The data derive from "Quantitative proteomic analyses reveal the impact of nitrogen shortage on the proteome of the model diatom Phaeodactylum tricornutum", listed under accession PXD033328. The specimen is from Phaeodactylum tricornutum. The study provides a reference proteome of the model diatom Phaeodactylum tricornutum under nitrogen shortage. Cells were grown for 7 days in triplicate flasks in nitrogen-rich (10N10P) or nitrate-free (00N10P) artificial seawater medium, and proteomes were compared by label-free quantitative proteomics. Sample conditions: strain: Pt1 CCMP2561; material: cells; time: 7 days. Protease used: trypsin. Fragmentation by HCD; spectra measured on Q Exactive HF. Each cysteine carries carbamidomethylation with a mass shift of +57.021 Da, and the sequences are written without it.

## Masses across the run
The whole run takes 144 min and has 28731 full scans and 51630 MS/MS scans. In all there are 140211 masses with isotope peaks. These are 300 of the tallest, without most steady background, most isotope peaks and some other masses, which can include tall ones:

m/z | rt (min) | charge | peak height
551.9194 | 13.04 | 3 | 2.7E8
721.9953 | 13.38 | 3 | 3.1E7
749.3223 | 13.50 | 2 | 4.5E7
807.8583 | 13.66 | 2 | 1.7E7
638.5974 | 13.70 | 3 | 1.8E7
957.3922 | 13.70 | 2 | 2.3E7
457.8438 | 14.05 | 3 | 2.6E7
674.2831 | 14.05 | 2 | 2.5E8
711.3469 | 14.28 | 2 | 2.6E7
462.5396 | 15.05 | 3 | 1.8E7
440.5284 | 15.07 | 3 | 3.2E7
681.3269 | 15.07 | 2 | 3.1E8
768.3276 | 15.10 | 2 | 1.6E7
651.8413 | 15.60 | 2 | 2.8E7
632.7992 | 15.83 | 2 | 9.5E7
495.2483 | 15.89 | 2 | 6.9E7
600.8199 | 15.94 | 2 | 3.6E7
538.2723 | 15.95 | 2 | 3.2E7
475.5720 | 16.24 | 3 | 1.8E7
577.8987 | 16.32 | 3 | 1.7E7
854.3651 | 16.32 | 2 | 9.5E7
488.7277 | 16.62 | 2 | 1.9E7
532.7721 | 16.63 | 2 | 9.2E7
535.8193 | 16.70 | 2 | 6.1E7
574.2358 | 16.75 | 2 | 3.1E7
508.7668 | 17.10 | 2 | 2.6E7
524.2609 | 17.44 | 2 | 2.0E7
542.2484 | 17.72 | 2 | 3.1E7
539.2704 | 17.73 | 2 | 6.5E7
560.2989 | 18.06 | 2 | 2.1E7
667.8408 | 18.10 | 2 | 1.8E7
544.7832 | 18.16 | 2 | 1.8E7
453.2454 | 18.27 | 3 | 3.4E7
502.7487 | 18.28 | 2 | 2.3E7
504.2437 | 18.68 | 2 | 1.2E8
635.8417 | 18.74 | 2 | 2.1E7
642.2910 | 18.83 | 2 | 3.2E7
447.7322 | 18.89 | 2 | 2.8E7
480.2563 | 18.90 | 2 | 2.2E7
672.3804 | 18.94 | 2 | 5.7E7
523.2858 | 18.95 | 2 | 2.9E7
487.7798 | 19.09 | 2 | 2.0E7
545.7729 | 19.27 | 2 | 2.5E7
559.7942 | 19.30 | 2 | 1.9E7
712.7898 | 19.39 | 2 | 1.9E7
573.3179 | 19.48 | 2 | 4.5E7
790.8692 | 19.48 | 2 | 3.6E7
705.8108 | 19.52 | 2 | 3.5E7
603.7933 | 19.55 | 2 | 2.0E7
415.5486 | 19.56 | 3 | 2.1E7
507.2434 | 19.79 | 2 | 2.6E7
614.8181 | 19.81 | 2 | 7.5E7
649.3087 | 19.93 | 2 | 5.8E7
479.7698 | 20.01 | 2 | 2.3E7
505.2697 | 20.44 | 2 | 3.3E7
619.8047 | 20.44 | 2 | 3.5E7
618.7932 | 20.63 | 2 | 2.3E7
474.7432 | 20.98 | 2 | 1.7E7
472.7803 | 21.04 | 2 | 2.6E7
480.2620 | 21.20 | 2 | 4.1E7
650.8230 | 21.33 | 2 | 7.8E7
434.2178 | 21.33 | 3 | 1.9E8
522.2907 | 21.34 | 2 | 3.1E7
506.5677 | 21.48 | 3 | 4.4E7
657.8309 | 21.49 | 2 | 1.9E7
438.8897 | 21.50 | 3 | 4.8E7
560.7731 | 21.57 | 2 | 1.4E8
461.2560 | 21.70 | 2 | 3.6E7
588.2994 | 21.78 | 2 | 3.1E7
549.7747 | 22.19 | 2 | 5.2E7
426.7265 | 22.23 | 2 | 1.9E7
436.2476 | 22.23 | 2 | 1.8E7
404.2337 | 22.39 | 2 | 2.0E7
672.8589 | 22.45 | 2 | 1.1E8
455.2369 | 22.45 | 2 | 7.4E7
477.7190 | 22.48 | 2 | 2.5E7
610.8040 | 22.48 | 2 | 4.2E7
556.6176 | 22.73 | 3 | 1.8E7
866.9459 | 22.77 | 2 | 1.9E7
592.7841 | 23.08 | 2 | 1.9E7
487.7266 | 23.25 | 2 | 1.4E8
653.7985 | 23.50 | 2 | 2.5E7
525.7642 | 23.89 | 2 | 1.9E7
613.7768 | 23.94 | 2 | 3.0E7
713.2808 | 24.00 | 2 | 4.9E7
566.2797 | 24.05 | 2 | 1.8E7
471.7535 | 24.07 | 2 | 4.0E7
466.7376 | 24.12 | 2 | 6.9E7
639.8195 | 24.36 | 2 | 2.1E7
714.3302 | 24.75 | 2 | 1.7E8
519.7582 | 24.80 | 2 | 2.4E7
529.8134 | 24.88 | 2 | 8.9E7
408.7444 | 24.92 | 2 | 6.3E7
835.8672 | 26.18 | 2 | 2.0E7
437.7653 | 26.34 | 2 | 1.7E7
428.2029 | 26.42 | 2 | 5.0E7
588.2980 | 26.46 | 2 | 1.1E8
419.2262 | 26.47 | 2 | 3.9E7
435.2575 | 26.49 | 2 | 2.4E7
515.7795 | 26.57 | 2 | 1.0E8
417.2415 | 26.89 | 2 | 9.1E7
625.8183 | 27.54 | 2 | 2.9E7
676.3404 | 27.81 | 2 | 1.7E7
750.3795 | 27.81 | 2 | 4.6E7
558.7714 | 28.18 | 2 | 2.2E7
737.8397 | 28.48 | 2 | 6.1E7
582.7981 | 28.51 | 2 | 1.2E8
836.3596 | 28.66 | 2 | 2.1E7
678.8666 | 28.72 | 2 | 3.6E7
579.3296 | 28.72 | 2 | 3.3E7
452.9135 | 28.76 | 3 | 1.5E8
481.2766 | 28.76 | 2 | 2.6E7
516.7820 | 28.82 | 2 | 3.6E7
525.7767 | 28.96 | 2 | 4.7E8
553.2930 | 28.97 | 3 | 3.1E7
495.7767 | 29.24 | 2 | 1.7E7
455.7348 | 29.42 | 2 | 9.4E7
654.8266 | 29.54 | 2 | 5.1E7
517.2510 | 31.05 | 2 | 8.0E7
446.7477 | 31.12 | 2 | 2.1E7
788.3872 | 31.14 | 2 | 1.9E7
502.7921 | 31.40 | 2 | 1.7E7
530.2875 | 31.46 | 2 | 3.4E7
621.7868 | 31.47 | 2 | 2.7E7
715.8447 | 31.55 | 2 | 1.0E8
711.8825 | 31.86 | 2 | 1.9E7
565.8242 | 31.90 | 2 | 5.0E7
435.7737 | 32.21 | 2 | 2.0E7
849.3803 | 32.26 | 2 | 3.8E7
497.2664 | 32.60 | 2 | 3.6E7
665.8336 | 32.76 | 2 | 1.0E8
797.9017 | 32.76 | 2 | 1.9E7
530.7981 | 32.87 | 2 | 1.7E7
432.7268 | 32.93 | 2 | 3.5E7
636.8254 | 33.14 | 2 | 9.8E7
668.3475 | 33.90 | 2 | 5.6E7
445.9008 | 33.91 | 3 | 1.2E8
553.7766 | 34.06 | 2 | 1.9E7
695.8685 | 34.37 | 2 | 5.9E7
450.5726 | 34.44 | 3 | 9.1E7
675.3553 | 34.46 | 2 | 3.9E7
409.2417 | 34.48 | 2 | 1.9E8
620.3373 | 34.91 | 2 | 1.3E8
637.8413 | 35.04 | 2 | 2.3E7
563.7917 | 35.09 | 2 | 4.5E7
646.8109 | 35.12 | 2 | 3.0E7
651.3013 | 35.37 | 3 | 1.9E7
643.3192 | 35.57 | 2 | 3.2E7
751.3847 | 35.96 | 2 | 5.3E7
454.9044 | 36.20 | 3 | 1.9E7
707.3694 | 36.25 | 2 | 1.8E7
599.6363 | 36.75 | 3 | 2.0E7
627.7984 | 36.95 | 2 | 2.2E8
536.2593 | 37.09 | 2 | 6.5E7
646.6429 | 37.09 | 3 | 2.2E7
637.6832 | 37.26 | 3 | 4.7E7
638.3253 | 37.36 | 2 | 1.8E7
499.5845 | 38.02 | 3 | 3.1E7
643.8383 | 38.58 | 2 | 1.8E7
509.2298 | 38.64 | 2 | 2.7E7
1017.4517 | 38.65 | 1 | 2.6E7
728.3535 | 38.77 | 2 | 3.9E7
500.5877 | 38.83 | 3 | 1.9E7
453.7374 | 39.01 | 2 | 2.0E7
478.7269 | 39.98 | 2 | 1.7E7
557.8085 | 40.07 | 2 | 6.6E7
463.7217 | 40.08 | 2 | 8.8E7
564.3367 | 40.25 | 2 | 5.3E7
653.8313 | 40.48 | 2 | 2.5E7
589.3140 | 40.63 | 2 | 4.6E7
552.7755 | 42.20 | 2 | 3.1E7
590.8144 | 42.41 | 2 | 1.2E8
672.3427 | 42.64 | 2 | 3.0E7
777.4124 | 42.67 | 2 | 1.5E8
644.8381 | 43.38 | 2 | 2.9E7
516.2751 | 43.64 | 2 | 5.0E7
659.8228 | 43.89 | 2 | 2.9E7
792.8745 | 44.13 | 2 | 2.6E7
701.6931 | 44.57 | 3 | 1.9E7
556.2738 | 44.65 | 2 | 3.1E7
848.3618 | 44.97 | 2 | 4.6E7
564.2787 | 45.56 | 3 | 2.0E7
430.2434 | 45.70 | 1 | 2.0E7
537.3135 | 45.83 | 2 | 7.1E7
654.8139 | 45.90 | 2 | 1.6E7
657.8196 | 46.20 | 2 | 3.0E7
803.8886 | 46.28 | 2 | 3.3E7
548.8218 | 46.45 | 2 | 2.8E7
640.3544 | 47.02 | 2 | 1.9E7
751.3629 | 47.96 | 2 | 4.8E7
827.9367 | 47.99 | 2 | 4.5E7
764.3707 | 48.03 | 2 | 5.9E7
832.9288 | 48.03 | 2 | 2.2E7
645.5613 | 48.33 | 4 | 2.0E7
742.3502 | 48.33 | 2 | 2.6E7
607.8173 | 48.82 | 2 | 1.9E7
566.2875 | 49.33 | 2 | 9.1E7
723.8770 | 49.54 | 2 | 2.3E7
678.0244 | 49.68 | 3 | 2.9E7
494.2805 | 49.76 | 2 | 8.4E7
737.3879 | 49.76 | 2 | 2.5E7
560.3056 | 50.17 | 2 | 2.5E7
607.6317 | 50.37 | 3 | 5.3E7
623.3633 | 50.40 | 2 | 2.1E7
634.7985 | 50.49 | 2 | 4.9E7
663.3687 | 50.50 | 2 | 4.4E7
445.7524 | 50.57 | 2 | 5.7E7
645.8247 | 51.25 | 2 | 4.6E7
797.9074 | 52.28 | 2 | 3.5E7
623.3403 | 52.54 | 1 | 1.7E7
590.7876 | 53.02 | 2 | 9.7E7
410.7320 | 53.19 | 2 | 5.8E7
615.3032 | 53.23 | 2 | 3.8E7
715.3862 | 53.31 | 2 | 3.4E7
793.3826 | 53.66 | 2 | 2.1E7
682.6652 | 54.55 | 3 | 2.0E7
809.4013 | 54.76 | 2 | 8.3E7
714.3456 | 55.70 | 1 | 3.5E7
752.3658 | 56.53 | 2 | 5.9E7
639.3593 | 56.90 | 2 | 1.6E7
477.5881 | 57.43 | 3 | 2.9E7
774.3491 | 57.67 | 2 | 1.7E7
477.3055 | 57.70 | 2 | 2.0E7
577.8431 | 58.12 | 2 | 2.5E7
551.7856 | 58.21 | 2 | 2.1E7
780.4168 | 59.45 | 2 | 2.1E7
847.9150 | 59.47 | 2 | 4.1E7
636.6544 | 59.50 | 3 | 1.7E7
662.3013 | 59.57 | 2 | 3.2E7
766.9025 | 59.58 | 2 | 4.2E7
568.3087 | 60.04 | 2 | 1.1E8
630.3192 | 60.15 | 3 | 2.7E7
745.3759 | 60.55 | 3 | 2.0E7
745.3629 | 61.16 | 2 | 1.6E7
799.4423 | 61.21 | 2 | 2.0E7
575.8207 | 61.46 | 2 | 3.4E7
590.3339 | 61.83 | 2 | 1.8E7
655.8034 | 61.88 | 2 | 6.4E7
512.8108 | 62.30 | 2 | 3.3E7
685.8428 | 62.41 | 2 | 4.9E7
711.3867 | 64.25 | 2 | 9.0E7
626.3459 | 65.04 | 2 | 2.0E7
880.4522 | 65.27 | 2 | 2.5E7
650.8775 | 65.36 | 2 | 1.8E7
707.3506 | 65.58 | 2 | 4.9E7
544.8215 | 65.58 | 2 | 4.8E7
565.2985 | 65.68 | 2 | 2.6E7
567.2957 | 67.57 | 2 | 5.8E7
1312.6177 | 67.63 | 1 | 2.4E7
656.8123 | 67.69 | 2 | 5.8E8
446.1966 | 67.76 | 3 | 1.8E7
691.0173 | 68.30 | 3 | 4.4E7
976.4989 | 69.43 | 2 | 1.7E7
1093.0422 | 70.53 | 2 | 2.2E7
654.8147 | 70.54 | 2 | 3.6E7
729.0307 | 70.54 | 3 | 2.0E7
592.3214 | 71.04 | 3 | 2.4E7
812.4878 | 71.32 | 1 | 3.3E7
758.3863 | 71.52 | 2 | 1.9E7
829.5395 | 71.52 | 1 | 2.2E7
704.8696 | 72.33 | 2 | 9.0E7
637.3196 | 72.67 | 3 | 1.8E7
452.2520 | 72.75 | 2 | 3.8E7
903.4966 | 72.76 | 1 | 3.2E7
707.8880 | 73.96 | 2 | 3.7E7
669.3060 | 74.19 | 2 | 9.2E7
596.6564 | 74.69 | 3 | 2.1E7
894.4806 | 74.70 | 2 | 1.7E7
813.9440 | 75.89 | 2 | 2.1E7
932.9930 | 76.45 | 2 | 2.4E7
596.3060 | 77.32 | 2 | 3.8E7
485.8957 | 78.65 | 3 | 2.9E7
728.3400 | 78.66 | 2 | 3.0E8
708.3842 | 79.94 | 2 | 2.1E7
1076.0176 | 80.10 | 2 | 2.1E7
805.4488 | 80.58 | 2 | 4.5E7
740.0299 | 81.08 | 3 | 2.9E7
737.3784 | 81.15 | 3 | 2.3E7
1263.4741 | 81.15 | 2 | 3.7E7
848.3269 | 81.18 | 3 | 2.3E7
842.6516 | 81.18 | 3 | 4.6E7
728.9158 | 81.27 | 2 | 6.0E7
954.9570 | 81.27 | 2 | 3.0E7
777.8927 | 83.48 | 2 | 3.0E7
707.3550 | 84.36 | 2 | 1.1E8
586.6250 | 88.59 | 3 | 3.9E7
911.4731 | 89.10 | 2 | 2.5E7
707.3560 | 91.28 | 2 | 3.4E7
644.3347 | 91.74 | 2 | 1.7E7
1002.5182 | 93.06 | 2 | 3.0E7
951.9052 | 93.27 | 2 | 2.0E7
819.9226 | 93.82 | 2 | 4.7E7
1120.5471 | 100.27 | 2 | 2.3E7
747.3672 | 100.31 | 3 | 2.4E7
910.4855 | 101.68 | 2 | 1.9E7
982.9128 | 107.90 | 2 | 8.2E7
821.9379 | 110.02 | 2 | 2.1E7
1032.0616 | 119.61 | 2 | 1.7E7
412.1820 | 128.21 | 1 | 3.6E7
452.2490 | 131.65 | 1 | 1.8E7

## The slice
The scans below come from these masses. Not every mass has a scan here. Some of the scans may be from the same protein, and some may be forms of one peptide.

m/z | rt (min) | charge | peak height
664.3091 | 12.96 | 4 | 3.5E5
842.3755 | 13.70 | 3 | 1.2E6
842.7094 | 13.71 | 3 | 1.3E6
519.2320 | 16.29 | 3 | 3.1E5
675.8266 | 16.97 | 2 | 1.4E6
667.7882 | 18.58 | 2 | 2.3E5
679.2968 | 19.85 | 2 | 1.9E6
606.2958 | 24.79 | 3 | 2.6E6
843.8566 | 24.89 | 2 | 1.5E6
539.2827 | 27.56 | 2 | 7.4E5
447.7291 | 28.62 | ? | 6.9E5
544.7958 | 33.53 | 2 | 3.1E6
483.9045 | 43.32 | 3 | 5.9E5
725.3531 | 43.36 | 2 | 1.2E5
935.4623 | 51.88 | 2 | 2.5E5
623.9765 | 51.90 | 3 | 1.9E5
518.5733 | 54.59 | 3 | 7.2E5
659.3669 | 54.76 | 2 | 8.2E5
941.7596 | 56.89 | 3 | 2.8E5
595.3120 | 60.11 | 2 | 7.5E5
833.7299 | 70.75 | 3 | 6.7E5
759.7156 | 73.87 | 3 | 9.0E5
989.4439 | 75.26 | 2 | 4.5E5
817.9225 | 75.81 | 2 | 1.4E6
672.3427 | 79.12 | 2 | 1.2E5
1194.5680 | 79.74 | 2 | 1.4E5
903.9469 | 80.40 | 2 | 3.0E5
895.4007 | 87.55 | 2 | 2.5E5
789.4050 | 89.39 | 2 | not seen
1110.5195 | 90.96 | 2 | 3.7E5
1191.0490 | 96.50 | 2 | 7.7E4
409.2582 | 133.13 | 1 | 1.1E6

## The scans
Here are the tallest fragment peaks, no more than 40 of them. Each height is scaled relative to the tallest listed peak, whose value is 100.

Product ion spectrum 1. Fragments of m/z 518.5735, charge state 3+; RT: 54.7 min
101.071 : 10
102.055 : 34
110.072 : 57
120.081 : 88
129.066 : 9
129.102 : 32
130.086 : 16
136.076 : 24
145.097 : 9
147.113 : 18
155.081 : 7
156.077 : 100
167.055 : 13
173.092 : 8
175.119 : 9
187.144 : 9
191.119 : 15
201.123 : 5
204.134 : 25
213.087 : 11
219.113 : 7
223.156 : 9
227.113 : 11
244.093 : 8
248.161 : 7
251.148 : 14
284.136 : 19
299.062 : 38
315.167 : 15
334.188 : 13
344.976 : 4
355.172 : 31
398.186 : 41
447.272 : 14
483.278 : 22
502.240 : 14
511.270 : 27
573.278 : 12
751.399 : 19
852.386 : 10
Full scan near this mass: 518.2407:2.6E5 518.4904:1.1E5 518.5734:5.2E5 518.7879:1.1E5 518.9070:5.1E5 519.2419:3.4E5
Assignments: 101.071 is int AG-CO | 102.055 is imm E | 110.072 is imm H | 120.081 is imm F | 129.066 is int AG | 156.077 is y1 | 191.119 is int AF-CO | 213.087 is int PD | 219.113 is int AF | 223.156 is int LH-CO | 227.113 is y2 | 251.148 is int LH | 284.136 is y3 | 334.188 is b3-CH4SO | 355.172 is y4 | 398.186 is b3 | 447.272 is b4-CH4SO | 483.278 is a4 | 502.240 is y5 | 511.270 is b4 | 573.278 is y6 | 852.386 is b7
Candidate peptides:
1. M(ox)LHIPDEEAFAGAH - high
Protein: Uncharacterized protein (PHATRDRAFT_46187, B7G0C7)

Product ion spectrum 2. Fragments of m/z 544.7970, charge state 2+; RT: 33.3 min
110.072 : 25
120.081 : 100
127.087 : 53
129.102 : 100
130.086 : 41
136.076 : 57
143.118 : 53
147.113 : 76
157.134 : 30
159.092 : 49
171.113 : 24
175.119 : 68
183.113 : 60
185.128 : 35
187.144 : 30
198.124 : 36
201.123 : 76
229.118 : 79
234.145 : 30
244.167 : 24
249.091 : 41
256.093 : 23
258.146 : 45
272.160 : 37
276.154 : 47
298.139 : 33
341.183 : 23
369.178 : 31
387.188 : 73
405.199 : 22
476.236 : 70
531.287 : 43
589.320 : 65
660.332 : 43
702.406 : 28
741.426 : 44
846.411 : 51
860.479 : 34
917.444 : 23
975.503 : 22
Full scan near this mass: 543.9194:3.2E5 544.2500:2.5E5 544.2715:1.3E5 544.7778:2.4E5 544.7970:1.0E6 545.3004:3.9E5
Assignments: 129.102 is y1-H2O | 130.086 is y1-NH3 | 147.113 is y1 | 157.134 is int AI-CO | 185.128 is int AI | 201.123 is a2 | 229.118 is b2 | 258.146 is y2-H2O | 272.160 is int SAI | 276.154 is y2 | 298.139 is b3-H2O | 369.178 is b4-H2O | 387.188 is b4 | 405.199 is y3 | 476.236 is y4 | 589.320 is y5 | 702.406 is y6 | 860.479 is y8 | 975.503 is y9
Candidate peptides:
1. LDSAILAEEK - high
Protein: Adenosine kinase (PHATRDRAFT_51242, B7GCE4)

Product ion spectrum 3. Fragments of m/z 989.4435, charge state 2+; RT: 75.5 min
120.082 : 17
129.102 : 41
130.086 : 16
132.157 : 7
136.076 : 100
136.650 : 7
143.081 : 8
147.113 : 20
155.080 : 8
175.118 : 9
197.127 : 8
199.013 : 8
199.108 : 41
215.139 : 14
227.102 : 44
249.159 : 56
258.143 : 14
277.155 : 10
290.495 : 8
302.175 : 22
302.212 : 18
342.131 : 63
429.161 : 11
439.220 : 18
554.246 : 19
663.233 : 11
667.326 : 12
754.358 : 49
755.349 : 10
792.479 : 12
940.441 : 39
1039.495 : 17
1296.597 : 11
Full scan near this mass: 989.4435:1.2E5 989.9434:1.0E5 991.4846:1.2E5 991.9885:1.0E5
Assignments: 129.102 is y1-H2O | 130.086 is y1-NH3 | 136.076 is imm Y | 147.113 is y1 | 199.108 is int PE-CO | 227.102 is int PE | 249.159 is a2 | 258.143 is y2-H2O | 277.155 is b2 | 342.131 is int PED | 429.161 is int PEDS | 439.220 is y3 | 554.246 is y4 | 663.233 is int PEDSSM(ox) | 667.326 is y5 | 754.358 is y6 | 940.441 is y7 | 1039.495 is y8
Candidate peptides:
1. YLPEDSSM(ox)VWSLDYEK - high
Protein: Uncharacterized protein (PHATRDRAFT_34590, B7FV97)

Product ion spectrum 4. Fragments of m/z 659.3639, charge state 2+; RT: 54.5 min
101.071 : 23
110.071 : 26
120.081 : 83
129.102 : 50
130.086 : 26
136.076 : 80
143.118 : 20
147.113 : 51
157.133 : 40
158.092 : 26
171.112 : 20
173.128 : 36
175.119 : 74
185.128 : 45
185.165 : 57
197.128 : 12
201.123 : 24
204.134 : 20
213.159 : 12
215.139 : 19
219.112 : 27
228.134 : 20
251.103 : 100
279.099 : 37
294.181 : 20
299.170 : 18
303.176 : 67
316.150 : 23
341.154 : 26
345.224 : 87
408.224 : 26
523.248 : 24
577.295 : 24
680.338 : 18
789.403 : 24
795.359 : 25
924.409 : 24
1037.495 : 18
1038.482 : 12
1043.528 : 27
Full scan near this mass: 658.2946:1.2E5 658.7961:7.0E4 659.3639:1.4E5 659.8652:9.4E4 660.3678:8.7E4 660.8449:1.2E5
Assignments: 120.081 is imm F | 129.102 is y1-H2O | 130.086 is y1-NH3 | 147.113 is y1 | 157.133 is a2 | 185.128 is b2 | 294.181 is y2 | 299.170 is int ANL | 408.224 is y3 | 523.248 is y4
Candidate peptides:
1. ALVANLAAAN(deam)NFK - medium
Protein: Adenosine kinase (PHATRDRAFT_51242, B7GCE4), if the peptide is right

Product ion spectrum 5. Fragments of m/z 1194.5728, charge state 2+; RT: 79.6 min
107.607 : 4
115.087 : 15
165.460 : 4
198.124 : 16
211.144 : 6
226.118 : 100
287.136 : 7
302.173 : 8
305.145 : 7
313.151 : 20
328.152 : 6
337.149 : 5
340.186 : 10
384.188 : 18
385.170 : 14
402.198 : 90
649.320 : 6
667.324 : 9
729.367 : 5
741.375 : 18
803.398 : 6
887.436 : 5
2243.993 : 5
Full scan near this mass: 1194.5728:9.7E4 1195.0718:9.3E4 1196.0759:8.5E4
Assignments: 198.124 is int PQ-CO | 211.144 is int PL | 226.118 is int PQ | 287.136 is y3-H2O | 305.145 is y3 | 313.151 is int PQS | 328.152 is int PET | 340.186 is int PLE | 384.188 is y4-H2O | 385.170 is y4-NH3 | 402.198 is y4 | 741.375 is y7 | 803.398 is b8
Candidate peptides:
1. LGATM(ox)LEAM(ox)GLEAPETPLEPQSA - low
Protein: Succinate--CoA ligase [ADP-forming] subunit alpha, mitochondrial (SCS-alpha, B7G0K7), if the peptide is right

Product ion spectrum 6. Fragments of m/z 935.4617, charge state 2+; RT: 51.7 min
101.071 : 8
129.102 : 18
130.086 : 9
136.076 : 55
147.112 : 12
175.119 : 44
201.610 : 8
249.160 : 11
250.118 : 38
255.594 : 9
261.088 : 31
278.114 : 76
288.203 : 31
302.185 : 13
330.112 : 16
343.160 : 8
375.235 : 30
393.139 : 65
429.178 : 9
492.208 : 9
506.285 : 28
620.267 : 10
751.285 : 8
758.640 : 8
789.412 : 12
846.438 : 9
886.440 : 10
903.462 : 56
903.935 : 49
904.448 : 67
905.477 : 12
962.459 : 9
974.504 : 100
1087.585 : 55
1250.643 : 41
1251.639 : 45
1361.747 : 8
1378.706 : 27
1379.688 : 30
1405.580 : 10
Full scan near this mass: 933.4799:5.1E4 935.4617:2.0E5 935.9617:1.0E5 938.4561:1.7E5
Assignments: 101.071 is imm Q | 136.076 is imm Y | 175.119 is y1 | 250.118 is a2 | 261.088 is b2-NH3 | 278.114 is b2 | 288.203 is y2 | 343.160 is int DVQ | 375.235 is y3 | 393.139 is b3 | 492.208 is b4 | 620.267 is b5 | 846.438 is y8 | 886.440 is y9-NH3 | 903.462 is y9 | 974.504 is y10 | 1087.585 is y11 | 1250.643 is y12 | 1251.639 is y12 iso1 | 1378.706 is y13
Candidate peptides:
1. NYDVQYIAGGATQNSIR - high
Protein: Adenosine kinase (PHATRDRAFT_51242, B7GCE4)

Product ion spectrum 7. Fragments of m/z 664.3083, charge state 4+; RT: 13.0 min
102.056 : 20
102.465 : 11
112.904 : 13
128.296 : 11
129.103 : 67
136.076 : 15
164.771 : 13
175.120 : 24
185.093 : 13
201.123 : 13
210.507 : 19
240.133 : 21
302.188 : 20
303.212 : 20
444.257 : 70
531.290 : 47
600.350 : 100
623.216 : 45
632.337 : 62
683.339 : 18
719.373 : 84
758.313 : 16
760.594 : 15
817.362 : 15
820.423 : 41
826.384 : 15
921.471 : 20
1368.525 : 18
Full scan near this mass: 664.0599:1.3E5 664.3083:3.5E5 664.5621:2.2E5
Assignments: 102.056 is imm E | 175.120 is y1 | 185.093 is int SP | 240.133 is b2-H2O | 444.257 is y4 | 531.290 is y5 | 632.337 is y6 | 719.373 is y7 | 817.362 is b7 | 820.423 is y8 | 921.471 is y9
Candidate peptides:
1. KEVDTDEQEKDDTAQTTSTSPTAR isolated at M+1 - fairly high
Protein: Uncharacterized protein (PHATRDRAFT_43598, B7FSS6)

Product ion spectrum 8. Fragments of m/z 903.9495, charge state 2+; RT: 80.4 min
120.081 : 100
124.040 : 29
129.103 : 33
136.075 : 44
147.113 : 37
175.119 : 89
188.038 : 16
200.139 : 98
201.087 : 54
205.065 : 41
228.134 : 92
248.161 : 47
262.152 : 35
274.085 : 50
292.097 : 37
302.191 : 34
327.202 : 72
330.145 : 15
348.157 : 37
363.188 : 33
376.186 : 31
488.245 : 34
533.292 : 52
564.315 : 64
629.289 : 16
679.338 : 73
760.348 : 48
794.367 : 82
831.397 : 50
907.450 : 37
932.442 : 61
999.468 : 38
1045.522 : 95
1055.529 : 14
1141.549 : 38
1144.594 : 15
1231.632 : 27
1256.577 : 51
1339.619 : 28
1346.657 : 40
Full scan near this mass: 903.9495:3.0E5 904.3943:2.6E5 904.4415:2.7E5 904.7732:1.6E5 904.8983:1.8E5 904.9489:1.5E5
Assignments: 120.081 is imm F | 175.119 is y1 | 201.087 is b2 | 262.152 is y2 | 330.145 is b3-H2O | 348.157 is b3 | 376.186 is int FLD | 488.245 is y4 | 760.348 is y7 | 831.397 is y8 | 932.442 is y9 | 1045.522 is y10 | 1144.594 is y11 | 1231.632 is y12 | 1346.657 is y13
Candidate peptides:
1. EAFLDSVLTAGNTPESR - high
Protein: Uncharacterized protein (PHATRDRAFT_43598, B7FSS6)

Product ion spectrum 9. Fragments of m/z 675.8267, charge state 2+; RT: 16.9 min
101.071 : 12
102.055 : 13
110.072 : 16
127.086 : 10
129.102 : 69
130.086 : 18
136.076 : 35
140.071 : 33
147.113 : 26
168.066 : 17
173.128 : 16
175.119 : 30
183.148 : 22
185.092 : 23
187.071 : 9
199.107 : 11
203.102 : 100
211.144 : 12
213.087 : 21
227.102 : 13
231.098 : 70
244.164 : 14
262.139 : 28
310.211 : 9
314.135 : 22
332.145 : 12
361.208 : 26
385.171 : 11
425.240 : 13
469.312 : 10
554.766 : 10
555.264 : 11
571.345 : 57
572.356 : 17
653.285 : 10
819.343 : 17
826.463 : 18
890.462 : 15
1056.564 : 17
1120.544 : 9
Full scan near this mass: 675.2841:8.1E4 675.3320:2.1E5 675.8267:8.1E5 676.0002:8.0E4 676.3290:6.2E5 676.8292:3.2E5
Assignments: 102.055 is imm E | 129.102 is y1-H2O | 130.086 is y1-NH3 | 147.113 is y1 | 183.148 is int PI-CO | 203.102 is a2 | 211.144 is int PI | 213.087 is b2-H2O | 231.098 is b2 | 262.139 is y2 | 310.211 is int PIV | 314.135 is b3-H2O | 332.145 is b3 | 361.208 is y3 | 425.240 is int PIVD | 571.345 is y5 | 826.463 is y8-CH4SO | 890.462 is y8 | 1120.544 is y10
Candidate peptides:
1. TETETAM(ox)PIVDK - high
Protein: Uncharacterized protein (PHATRDRAFT_43598, B7FSS6)

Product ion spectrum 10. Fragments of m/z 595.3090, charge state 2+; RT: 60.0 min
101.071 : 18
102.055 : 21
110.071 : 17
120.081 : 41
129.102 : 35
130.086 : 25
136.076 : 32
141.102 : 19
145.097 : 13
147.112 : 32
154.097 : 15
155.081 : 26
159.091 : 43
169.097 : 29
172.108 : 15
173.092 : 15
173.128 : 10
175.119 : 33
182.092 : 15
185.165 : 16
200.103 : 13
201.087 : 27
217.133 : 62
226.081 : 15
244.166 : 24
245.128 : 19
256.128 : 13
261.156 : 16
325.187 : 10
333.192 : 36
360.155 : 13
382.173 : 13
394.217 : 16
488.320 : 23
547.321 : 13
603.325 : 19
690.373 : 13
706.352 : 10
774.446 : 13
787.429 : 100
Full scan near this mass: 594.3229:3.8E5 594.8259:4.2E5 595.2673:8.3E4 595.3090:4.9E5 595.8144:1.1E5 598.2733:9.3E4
Assignments: 120.081 is imm F | 175.119 is y1 | 256.128 is b3 | 394.217 is y7(2+) | 488.320 is y4 | 690.373 is y6 | 787.429 is y7
Candidate peptides:
1. ASPFPSDSILR - low
Protein: Uncharacterized protein (PHATRDRAFT_43598, B7FSS6), if the peptide is right

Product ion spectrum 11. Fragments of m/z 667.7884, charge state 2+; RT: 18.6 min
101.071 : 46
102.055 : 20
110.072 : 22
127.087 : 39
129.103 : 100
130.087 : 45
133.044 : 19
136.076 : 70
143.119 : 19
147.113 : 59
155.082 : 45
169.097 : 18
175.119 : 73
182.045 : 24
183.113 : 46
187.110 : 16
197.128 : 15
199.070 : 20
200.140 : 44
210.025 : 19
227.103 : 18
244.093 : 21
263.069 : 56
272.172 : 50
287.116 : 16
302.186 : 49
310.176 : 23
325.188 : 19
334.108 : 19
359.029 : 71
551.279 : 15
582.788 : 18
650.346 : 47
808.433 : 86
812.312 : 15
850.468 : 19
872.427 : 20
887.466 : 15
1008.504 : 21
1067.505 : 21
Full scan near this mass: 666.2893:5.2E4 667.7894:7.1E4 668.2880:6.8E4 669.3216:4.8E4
Assignments: 102.055 is imm E | 175.119 is y1 | 199.070 is b2-CH4SO | 263.069 is b2 | 272.172 is y2 | 334.108 is b3 | 808.433 is y7-CH4SO | 872.427 is y7 | 1008.504 is y9-CH4SO
Candidate peptides:
1. DM(ox)AEPM(ox)ELNPR - medium
Protein: Uncharacterized protein (PTTT1_LOCUS11031, A0A8J9S2H6), if the peptide is right
Probably mixed in: VAPGCTVVSTSTR/2 at m/z 667.84, with 325.188 is b4 | 551.279 is y5 | 650.346 is y6 | 850.468 is y8

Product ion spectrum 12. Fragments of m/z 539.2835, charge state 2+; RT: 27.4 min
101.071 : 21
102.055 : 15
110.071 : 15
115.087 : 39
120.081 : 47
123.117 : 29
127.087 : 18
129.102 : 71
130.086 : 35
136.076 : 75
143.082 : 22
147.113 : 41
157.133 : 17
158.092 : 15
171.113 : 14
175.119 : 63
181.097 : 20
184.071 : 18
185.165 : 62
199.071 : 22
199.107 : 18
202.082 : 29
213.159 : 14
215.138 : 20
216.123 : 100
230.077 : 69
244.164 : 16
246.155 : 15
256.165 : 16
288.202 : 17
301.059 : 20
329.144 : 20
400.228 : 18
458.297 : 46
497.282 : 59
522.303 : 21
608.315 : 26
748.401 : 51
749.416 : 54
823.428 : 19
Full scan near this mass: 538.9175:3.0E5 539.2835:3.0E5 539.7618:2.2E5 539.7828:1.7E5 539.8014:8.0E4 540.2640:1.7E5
Assignments: 129.102 is y1-H2O | 130.086 is y1-NH3 | 136.076 is imm Y | 147.113 is y1 | 202.082 is a2 | 230.077 is b2 | 329.144 is b3 | 458.297 is y4 | 749.416 is y7
Candidate peptides:
1. NDVAGYPTIK - medium
Protein: Thioredoxin domain-containing protein (PHATRDRAFT_47306, B7G3X6), if the peptide is right

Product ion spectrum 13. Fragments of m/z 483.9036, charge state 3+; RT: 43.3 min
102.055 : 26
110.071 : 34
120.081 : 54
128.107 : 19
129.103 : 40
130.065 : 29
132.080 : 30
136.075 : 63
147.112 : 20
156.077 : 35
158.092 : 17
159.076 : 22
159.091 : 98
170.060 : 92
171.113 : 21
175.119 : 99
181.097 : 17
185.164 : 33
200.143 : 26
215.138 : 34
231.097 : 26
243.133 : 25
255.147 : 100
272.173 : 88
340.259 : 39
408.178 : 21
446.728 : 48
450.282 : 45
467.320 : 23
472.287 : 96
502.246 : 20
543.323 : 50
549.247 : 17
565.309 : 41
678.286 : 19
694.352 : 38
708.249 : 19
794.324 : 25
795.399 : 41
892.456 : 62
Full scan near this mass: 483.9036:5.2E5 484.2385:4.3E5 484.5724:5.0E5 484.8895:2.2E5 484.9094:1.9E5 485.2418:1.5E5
Assignments: 102.055 is imm E | 120.081 is imm F | 158.092 is y1-NH3 | 159.091 is imm W | 175.119 is y1 | 272.173 is a2 | 446.728 is y7(2+) | 450.282 is y3 | 502.246 is y8-H2O(2+) | 565.309 is y4 | 694.352 is y5 | 795.399 is y6 | 892.456 is y7
Candidate peptides:
1. WLEEPTEDFKR - high
Protein: Uncharacterized protein (PTTT1_LOCUS33791, A0A8J9X5W0)

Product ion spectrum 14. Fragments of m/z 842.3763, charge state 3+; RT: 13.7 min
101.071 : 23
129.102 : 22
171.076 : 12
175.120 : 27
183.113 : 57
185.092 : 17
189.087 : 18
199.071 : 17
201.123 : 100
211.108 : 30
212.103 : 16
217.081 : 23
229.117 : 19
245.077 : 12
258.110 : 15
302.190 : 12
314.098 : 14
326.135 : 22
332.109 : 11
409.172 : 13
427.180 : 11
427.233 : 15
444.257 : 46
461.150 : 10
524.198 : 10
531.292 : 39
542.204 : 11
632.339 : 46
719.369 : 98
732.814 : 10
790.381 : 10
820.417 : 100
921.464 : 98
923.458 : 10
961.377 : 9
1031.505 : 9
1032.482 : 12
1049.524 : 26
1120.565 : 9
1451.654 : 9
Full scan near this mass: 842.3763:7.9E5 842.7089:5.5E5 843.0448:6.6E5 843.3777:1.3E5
Assignments: 101.071 is imm Q | 171.076 is int TS-H2O | 175.120 is y1 | 185.092 is int SP | 189.087 is int TS | 199.071 is int DT-H2O | 201.123 is a2 | 211.108 is b2-H2O | 217.081 is int DT | 229.117 is b2 | 245.077 is int DE | 258.110 is int EQ | 314.098 is int DTD-H2O | 326.135 is b3-H2O | 332.109 is int DTD | 427.180 is b4-H2O | 427.233 is y4-NH3 | 444.257 is y4 | 461.150 is int DTDE | 531.292 is y5 | 542.204 is b5-H2O | 632.339 is y6 | 719.369 is y7 | 790.381 is y15(2+) | 820.417 is y8 | 921.464 is y9 | 1031.505 is y10-H2O | 1032.482 is y10-NH3 | 1049.524 is y10 | 1120.565 is y11 | 1451.654 is y14
Candidate peptides:
1. EVDTDEQEKDDTAQTTSTSPTAR - high
Protein: Uncharacterized protein (PHATRDRAFT_43598, B7FSS6)

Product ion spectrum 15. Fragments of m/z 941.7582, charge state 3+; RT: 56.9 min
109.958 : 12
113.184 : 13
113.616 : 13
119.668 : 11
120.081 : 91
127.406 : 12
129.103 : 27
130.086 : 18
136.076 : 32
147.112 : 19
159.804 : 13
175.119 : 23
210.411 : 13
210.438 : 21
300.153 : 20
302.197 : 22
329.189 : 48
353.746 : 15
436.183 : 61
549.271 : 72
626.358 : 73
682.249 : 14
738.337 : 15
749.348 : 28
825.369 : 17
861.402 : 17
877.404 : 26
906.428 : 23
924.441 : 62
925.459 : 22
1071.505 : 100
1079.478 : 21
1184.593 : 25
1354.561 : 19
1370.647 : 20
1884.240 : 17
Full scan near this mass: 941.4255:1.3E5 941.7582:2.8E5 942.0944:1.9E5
Assignments: 120.081 is imm F | 129.103 is y1-H2O | 130.086 is y1-NH3 | 147.112 is y1 | 300.153 is int IAD | 436.183 is y3 | 549.271 is y4 | 738.337 is b7 | 749.348 is y6 | 825.369 is b8 | 877.404 is y7 | 906.428 is b9-H2O | 924.441 is b9 | 1071.505 is b10 | 1079.478 is y9 | 1184.593 is b11 | 1370.647 is b13
Candidate peptides:
1. LAEEAHSSVFIADVNCSDQAELCEK isolated at M+1 - fairly high
Protein: Thioredoxin domain-containing protein (PHATRDRAFT_47306, B7G3X6)

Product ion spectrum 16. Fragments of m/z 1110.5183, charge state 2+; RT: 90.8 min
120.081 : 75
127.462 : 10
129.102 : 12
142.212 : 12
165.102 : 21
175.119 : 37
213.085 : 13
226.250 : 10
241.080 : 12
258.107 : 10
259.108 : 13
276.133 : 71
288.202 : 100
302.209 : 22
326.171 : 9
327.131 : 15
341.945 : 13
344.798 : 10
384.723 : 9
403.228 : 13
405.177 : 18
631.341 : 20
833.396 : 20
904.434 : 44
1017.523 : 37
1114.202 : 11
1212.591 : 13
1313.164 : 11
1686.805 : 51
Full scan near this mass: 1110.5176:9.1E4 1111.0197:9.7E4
Assignments: 120.081 is imm F | 175.119 is y1 | 258.107 is int QE | 259.108 is b2-NH3 | 276.133 is b2 | 288.202 is y2 | 327.131 is int PND | 403.228 is y3 | 405.177 is b3 | 631.341 is y5 | 833.396 is y7 | 904.434 is y8 | 1017.523 is y9 | 1686.805 is y15
Candidate peptides:
1. FQEEPNDETILASDLDDLR - high
Protein: Uncharacterized protein (PTTT1_LOCUS33791, A0A8J9X5W0)

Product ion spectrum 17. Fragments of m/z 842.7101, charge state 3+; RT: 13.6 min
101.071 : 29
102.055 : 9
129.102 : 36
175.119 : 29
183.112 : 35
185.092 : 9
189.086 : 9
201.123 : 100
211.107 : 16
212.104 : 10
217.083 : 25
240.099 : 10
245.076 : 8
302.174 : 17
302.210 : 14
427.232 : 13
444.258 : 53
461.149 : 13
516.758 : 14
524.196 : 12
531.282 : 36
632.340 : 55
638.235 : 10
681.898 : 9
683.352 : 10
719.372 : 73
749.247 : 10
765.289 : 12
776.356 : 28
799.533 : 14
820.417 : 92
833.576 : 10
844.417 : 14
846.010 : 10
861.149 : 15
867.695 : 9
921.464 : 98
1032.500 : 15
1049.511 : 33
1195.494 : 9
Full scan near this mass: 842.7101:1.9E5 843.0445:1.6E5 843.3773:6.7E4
Assignments: 101.071 is imm Q | 102.055 is a1 | 175.119 is y1 | 185.092 is int SP | 189.086 is int TS | 201.123 is a2 | 211.107 is b2-H2O | 217.083 is int DT | 245.076 is int DE | 427.232 is y4-NH3 | 444.258 is y4 | 461.149 is int DTDE | 516.758 is y10-NH3(2+) | 531.282 is y5 | 632.340 is y6 | 719.372 is y7 | 820.417 is y8 | 921.464 is y9 | 1032.500 is y10-NH3 | 1049.511 is y10
Candidate peptides:
1. EVDTDEQEKDDTAQTTSTSPTAR isolated at M+1 - fairly high
Protein: Uncharacterized protein (PHATRDRAFT_43598, B7FSS6)

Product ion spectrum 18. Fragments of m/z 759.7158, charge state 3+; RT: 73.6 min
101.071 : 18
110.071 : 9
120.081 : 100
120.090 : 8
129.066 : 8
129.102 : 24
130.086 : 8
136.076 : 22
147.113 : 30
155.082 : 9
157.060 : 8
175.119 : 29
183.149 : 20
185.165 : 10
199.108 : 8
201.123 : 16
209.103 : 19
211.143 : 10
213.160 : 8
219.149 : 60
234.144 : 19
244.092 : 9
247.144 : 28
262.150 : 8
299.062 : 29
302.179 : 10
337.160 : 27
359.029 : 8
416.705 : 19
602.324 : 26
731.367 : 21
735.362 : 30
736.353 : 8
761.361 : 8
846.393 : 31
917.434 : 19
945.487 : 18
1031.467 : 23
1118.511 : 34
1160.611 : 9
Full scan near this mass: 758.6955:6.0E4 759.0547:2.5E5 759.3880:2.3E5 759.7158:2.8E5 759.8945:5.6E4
Assignments: 101.071 is imm Q | 110.071 is imm H | 120.081 is imm F | 155.082 is int PG | 175.119 is y1 | 183.149 is int PI-CO | 185.165 is int IV-CO | 201.123 is int LS | 209.103 is b2 | 211.143 is int PI | 213.160 is int IV | 337.160 is b3 | 416.705 is b8(2+) | 602.324 is y5 | 731.367 is y6 | 735.362 is b7 | 846.393 is y7 | 917.434 is y8 | 945.487 is b9 | 1031.467 is y9 | 1118.511 is y10
Candidate peptides:
1. AHQPGPFPIVLSNADEAELNR isolated at M+2 - fairly high
Protein: Uncharacterized protein (PHATRDRAFT_34590, B7FV97)

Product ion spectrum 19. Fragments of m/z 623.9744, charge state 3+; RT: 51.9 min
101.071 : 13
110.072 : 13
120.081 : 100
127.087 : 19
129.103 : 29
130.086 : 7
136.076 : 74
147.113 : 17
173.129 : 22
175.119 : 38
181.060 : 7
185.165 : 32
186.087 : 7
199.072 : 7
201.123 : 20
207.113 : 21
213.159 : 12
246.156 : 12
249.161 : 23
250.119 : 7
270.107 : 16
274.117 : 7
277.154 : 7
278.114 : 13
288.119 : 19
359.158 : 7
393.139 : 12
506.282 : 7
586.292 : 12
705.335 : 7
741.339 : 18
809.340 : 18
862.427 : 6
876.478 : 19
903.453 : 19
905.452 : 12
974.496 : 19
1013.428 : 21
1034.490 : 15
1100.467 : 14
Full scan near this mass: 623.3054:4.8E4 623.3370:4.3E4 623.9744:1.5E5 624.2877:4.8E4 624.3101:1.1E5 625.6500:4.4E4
Same neutral mass as scan 6, at another charge and at about the same time. Recurring here: scan 6's b2, b3, y1, y9 and y10.
Assignments: 101.071 is imm Q | 136.076 is imm Y | 175.119 is y1 | 186.087 is int AGG | 250.119 is a2 | 278.114 is b2 | 393.139 is b3 | 903.453 is y9 | 974.496 is y10
Candidate peptides:
1. NYDVQYIAGGATQNSIR - fairly high
Protein: Adenosine kinase (PHATRDRAFT_51242, B7GCE4)

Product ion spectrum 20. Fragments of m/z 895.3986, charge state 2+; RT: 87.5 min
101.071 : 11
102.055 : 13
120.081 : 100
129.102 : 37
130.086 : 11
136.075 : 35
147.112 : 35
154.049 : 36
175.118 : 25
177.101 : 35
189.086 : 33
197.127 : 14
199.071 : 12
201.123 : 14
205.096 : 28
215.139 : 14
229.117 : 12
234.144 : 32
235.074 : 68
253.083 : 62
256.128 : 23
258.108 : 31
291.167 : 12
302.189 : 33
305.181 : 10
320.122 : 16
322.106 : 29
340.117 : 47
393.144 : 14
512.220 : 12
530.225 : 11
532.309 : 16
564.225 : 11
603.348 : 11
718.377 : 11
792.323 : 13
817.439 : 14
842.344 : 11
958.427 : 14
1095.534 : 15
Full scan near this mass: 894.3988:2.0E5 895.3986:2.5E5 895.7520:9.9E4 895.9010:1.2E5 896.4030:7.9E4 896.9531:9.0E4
Assignments: 120.081 is imm F | 129.102 is y1-H2O | 130.086 is y1-NH3 | 136.075 is imm Y | 147.112 is y1 | 177.101 is a2 | 205.096 is b2 | 234.144 is y2 | 305.181 is y3 | 320.122 is b3 | 530.225 is b5-H2O | 532.309 is y5 | 603.348 is y6 | 718.377 is y7 | 817.439 is y8 | 1095.534 is y10
Candidate peptides:
1. GFDDLM(ox)DYVDANLASK - high
Protein: Thioredoxin domain-containing protein (PHATRDRAFT_47306, B7G3X6)

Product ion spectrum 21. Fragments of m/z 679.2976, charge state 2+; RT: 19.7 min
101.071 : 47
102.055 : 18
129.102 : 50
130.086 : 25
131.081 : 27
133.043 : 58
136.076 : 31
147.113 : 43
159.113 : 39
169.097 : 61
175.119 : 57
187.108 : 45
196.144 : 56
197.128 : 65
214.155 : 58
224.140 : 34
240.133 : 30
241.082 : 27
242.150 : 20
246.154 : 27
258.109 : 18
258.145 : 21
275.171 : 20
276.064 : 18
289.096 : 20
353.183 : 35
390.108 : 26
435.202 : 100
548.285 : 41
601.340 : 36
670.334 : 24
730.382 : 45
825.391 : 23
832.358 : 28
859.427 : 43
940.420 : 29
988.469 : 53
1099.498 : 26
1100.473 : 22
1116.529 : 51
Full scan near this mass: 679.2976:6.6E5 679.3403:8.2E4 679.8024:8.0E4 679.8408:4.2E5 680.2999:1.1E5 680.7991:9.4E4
Assignments: 101.071 is imm Q | 129.102 is y1-H2O | 130.086 is y1-NH3 | 133.043 is imm C(cam) | 136.076 is imm Y | 147.113 is y1 | 159.113 is a2 | 169.097 is b2-H2O | 187.108 is b2 | 240.133 is b3-H2O | 258.145 is b3 | 275.171 is y2 | 390.108 is int CDN | 435.202 is y3 | 548.285 is y4 | 825.391 is y6 | 940.420 is y7
Candidate peptides:
1. VSACDNYICQK - high
Protein: Uncharacterized protein (PHATRDRAFT_34590, B7FV97)

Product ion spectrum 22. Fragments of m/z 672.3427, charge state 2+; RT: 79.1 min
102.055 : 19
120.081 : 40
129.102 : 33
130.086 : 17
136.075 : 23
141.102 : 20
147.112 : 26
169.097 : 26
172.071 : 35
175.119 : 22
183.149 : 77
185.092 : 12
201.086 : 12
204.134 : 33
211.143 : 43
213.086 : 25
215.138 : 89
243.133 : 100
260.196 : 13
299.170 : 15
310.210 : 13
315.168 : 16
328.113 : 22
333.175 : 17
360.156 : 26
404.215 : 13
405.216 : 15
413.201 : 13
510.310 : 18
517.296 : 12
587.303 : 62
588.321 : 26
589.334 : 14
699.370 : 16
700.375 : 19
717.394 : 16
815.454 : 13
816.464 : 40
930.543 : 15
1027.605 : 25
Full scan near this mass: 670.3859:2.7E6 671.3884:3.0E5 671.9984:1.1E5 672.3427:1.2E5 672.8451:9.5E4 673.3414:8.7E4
Assignments: 120.081 is imm F | 129.102 is y1-H2O | 130.086 is y1-NH3 | 147.112 is y1 | 172.071 is b2 | 260.196 is y2 | 587.303 is y5
Candidate peptides:
1. GNIPDFIPDDIK - fairly high
Protein: Uncharacterized protein (PHATRDRAFT_46187, B7G0C7)

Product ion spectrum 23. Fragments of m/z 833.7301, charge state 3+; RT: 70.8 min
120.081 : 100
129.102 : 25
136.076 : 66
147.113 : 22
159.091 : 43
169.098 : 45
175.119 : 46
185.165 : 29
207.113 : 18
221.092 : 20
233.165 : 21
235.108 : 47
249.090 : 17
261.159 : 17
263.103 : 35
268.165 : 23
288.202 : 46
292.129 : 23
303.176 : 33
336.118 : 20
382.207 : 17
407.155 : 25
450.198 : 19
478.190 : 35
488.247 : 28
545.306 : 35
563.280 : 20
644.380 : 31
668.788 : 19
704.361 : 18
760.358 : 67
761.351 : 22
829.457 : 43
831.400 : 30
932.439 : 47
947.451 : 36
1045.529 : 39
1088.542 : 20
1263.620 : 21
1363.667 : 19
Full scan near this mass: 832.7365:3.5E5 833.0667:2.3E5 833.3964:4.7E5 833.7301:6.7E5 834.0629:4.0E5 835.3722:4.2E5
Assignments: 120.081 is imm F | 175.119 is y1 | 221.092 is a2 | 249.090 is b2 | 488.247 is y4 | 668.788 is b12-H2O(2+) | 760.358 is y7 | 831.400 is y8 | 932.439 is y9 | 1045.529 is y10
Candidate peptides:
1. M(ox)TEGEKEAFLDSVLTAGNTPESR isolated at M+1 - fairly high
Protein: Uncharacterized protein (PHATRDRAFT_43598, B7FSS6)

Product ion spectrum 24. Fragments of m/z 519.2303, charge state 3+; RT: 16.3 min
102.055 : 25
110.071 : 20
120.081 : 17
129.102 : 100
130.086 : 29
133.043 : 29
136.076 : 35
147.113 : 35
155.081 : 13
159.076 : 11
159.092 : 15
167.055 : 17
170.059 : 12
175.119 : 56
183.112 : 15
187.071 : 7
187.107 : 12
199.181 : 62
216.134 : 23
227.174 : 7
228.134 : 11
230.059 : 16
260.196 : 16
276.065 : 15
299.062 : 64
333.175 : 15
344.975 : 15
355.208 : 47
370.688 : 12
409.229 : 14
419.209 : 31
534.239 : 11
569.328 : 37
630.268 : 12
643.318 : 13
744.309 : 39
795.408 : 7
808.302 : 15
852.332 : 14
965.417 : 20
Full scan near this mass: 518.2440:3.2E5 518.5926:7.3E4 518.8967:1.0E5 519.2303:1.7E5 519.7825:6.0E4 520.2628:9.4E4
Assignments: 102.055 is imm E | 129.102 is y1-H2O | 130.086 is y1-NH3 | 133.043 is a1 | 147.113 is y1 | 276.065 is b2 | 333.175 is y3 | 852.332 is y7 | 965.417 is y8
Candidate peptides:
1. CDVSKLEETCGEK isolated at M+1 - fairly high
Protein: Thioredoxin domain-containing protein (PHATRDRAFT_47306, B7G3X6)

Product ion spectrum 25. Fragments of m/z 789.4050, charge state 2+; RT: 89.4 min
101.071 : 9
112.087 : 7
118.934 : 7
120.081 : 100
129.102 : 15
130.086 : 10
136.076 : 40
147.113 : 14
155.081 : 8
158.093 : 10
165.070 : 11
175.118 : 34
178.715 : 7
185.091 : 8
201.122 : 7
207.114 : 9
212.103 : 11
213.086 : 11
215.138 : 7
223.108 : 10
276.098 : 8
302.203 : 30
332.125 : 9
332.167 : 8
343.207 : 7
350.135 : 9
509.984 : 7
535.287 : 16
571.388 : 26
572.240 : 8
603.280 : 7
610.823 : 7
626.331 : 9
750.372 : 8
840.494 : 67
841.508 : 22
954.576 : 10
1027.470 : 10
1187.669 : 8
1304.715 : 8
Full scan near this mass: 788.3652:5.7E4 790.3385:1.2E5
Assignments: 101.071 is imm Q | 112.087 is imm R-NH3 | 120.081 is imm F | 155.081 is int PG | 158.093 is y1-NH3 | 175.118 is y1 | 212.103 is b2-CH4SO | 276.098 is b2 | 571.388 is y5 | 840.494 is y8 | 1187.669 is y11
Candidate peptides:
1. M(ox)QDSFLPGDLVLAR - fairly high
Protein: Exosome complex component CSL4 C-terminal domain-containing protein (PTTT1_LOCUS24329, A0A8J9SMG7)

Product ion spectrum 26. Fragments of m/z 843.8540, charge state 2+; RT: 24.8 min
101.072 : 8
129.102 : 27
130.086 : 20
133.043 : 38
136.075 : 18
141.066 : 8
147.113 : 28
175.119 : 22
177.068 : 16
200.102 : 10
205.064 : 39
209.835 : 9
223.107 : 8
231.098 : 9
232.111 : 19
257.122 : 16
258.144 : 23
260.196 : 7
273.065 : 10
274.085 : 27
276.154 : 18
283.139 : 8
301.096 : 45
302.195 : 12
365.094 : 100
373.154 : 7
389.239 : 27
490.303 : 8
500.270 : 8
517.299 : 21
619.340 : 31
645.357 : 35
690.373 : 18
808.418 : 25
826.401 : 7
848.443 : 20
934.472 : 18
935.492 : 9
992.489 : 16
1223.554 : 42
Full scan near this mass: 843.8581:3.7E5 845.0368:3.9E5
Assignments: 101.072 is imm Q | 129.102 is y1-H2O | 130.086 is y1-NH3 | 133.043 is imm C(cam) | 136.075 is imm Y | 141.066 is b2-CH4SO | 147.113 is y1 | 177.068 is a2 | 200.102 is int AQ | 205.064 is b2 | 257.122 is int GAQ | 258.144 is y2-H2O | 276.154 is y2 | 301.096 is b3-CH4SO | 365.094 is b3 | 389.239 is y3 | 500.270 is y4-NH3 | 517.299 is y4 | 645.357 is y6 | 808.418 is y7 | 1223.554 is y11
Candidate peptides:
1. M(ox)GCVGNDEYGAQLEK - high
Protein: Adenosine kinase (PHATRDRAFT_51242, B7GCE4)

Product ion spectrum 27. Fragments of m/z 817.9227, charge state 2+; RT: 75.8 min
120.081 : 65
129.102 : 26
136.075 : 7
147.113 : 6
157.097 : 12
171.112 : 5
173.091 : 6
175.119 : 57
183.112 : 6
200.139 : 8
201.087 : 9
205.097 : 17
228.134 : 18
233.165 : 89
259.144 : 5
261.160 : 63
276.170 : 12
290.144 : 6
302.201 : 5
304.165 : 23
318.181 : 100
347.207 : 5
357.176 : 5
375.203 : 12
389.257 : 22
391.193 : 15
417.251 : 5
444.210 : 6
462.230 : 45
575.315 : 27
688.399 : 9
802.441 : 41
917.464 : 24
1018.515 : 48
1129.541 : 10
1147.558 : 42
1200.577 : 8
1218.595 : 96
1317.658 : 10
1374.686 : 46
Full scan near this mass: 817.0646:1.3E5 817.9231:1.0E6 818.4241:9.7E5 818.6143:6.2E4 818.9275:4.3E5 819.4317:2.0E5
Assignments: 120.081 is imm F | 129.102 is int GV-CO | 157.097 is int GV | 171.112 is int VA | 173.091 is int AT | 175.119 is y1 | 200.139 is int NL-CO | 201.087 is int AE | 205.097 is int FG | 228.134 is int NL | 233.165 is a2 | 261.160 is b2 | 290.144 is y2 | 304.165 is int FGV | 318.181 is b3 | 357.176 is int GVAE | 375.203 is int FGVA | 389.257 is a4 | 391.193 is y3 | 417.251 is b4 | 444.210 is int TDNL | 462.230 is y4 | 575.315 is y5 | 688.399 is y6 | 802.441 is y7 | 917.464 is y8 | 1018.515 is y9 | 1129.541 is y10-H2O | 1147.558 is y10 | 1200.577 is y11-H2O | 1218.595 is y11 | 1317.658 is y12 | 1374.686 is y13
Candidate peptides:
1. IFGVAETDNLIATDR - high
Protein: Uncharacterized protein (PHATRDRAFT_46187, B7G0C7)

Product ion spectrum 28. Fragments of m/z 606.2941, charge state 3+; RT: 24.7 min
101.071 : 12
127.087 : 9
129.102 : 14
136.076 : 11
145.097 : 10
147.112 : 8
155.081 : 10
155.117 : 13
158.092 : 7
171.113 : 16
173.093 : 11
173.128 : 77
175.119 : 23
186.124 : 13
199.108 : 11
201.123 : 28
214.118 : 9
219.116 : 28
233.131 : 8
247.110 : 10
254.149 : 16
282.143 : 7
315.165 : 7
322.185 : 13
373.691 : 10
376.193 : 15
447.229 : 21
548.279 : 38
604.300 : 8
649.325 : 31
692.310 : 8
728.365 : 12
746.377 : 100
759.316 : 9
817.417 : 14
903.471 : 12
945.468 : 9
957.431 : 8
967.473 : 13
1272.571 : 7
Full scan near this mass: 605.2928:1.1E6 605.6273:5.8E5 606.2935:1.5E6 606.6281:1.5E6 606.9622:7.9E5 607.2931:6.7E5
Assignments: 145.097 is a2 | 155.081 is b2-H2O | 158.092 is y1-NH3 | 171.113 is int GL | 173.093 is b2 | 173.128 is int TV-CO | 175.119 is y1 | 199.108 is int PT | 201.123 is int TV | 254.149 is b3-H2O | 373.691 is y8(2+) | 376.193 is y4 | 447.229 is y5 | 548.279 is y6 | 649.325 is y7 | 728.365 is y8-H2O | 746.377 is y8 | 817.417 is y9 | 945.468 is y11
Candidate peptides:
1. ATVEDANGLGAAPTTASGGR isolated at M+1 - fairly high
Protein: Mucin-associated surface protein (MASP1, B7G1A2)

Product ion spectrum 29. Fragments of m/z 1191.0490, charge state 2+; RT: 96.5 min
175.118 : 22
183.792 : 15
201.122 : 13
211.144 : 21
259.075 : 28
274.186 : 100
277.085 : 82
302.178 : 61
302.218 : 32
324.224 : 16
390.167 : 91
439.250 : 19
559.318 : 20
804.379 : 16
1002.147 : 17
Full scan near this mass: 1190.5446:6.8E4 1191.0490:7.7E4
Assignments: 175.118 is y1 | 211.144 is int LP | 259.075 is b2-H2O | 274.186 is y2 | 277.085 is b2 | 390.167 is b3 | 559.318 is y5
Candidate peptides:
1. M(ox)ELPLLDVEYDQDEDGLDVR isolated at M+1 - fairly high
Protein: Uncharacterized protein (PHATRDRAFT_43598, B7FSS6)

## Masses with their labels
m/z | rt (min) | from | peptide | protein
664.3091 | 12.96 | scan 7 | KEVDTDEQEKDDTAQTTSTSPTAR isolated at M+1 | Uncharacterized protein (B7FSS6)
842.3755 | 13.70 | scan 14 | EVDTDEQEKDDTAQTTSTSPTAR | Uncharacterized protein (B7FSS6)
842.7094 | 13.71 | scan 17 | EVDTDEQEKDDTAQTTSTSPTAR isolated at M+1 | Uncharacterized protein (B7FSS6)
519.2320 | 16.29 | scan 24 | CDVSKLEETCGEK isolated at M+1 | Thioredoxin domain-containing protein (B7G3X6)
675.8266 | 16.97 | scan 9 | TETETAM(ox)PIVDK | Uncharacterized protein (B7FSS6)
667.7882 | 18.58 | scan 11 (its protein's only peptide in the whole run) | DM(ox)AEPM(ox)ELNPR (uncertain) | Uncharacterized protein (A0A8J9S2H6), if the peptide is right (rests on one peptide)
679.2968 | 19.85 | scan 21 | VSACDNYICQK | Uncharacterized protein (B7FV97)
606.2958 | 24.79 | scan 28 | ATVEDANGLGAAPTTASGGR isolated at M+1 | MASP1
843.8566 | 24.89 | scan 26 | M(ox)GCVGNDEYGAQLEK | Adenosine kinase (B7GCE4)
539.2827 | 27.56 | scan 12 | NDVAGYPTIK (uncertain) | Thioredoxin domain-containing protein (B7G3X6), if the peptide is right
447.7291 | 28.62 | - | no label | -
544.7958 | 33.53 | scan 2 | LDSAILAEEK | Adenosine kinase (B7GCE4)
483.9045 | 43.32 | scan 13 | WLEEPTEDFKR | Uncharacterized protein (A0A8J9X5W0)
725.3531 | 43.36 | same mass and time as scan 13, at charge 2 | WLEEPTEDFKR | Uncharacterized protein (A0A8J9X5W0)
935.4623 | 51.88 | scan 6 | NYDVQYIAGGATQNSIR | Adenosine kinase (B7GCE4)
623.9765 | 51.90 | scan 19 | NYDVQYIAGGATQNSIR | Adenosine kinase (B7GCE4)
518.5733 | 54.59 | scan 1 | M(ox)LHIPDEEAFAGAH | Uncharacterized protein (B7G0C7)
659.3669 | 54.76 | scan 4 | ALVANLAAAN(deam)NFK (uncertain) | Adenosine kinase (B7GCE4), if the peptide is right
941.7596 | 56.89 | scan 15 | LAEEAHSSVFIADVNCSDQAELCEK isolated at M+1 | Thioredoxin domain-containing protein (B7G3X6)
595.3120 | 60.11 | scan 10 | ASPFPSDSILR (uncertain) | Uncharacterized protein (B7FSS6), if the peptide is right
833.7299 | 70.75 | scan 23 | M(ox)TEGEKEAFLDSVLTAGNTPESR isolated at M+1 | Uncharacterized protein (B7FSS6)
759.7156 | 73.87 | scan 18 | AHQPGPFPIVLSNADEAELNR isolated at M+2 | Uncharacterized protein (B7FV97)
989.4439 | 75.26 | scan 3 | YLPEDSSM(ox)VWSLDYEK | Uncharacterized protein (B7FV97)
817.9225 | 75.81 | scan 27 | IFGVAETDNLIATDR | Uncharacterized protein (B7G0C7)
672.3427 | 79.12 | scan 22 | GNIPDFIPDDIK | Uncharacterized protein (B7G0C7)
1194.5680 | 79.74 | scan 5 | LGATM(ox)LEAM(ox)GLEAPETPLEPQSA (uncertain) | SCS-alpha, if the peptide is right
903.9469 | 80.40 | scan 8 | EAFLDSVLTAGNTPESR | Uncharacterized protein (B7FSS6)
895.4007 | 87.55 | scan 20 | GFDDLM(ox)DYVDANLASK | Thioredoxin domain-containing protein (B7G3X6)
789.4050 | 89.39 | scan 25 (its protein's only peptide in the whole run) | M(ox)QDSFLPGDLVLAR | Exosome complex component CSL4 C-terminal domain-containing protein (A0A8J9SMG7) (rests on one peptide)
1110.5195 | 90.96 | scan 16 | FQEEPNDETILASDLDDLR | Uncharacterized protein (A0A8J9X5W0)
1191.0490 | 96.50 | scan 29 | M(ox)ELPLLDVEYDQDEDGLDVR isolated at M+1 | Uncharacterized protein (B7FSS6)
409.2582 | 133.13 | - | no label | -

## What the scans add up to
- Scans 1, 22 and 27: 3 peptides of Uncharacterized protein (PHATRDRAFT_46187, B7G0C7). These scans cover residues 123-137, 144-155 and 242-255 of its 255 residues.
- Scans 2, 6, 19 and 26: 3 peptides of Adenosine kinase (PHATRDRAFT_51242, B7GCE4). These scans cover residues 34-43, 54-70 and 86-100 of its 342 residues. Scan 4 may belong here too.
- Scans 3, 18 and 21: 3 peptides of Uncharacterized protein (PHATRDRAFT_34590, B7FV97). These scans cover residues 39-59, 108-118 and 148-163 of its 269 residues.
- Scans 7, 8, 9, 14, 17, 23 and 29: 6 peptides of Uncharacterized protein (PHATRDRAFT_43598, B7FSS6). These scans cover residues 124-135, 183-205, 459-482 and 702-721 of its 758 residues. Scan 10 may belong here too.
- Scans 13 and 16: 2 peptides of Uncharacterized protein (PTTT1_LOCUS33791, A0A8J9X5W0). These scans cover residues 93-103 and 129-147 of its 211 residues.
- Scans 15, 20 and 24: 3 peptides of Thioredoxin domain-containing protein (PHATRDRAFT_47306, B7G3X6). These scans cover residues 61-85 and 110-138 of its 193 residues. Scan 12 may belong here too.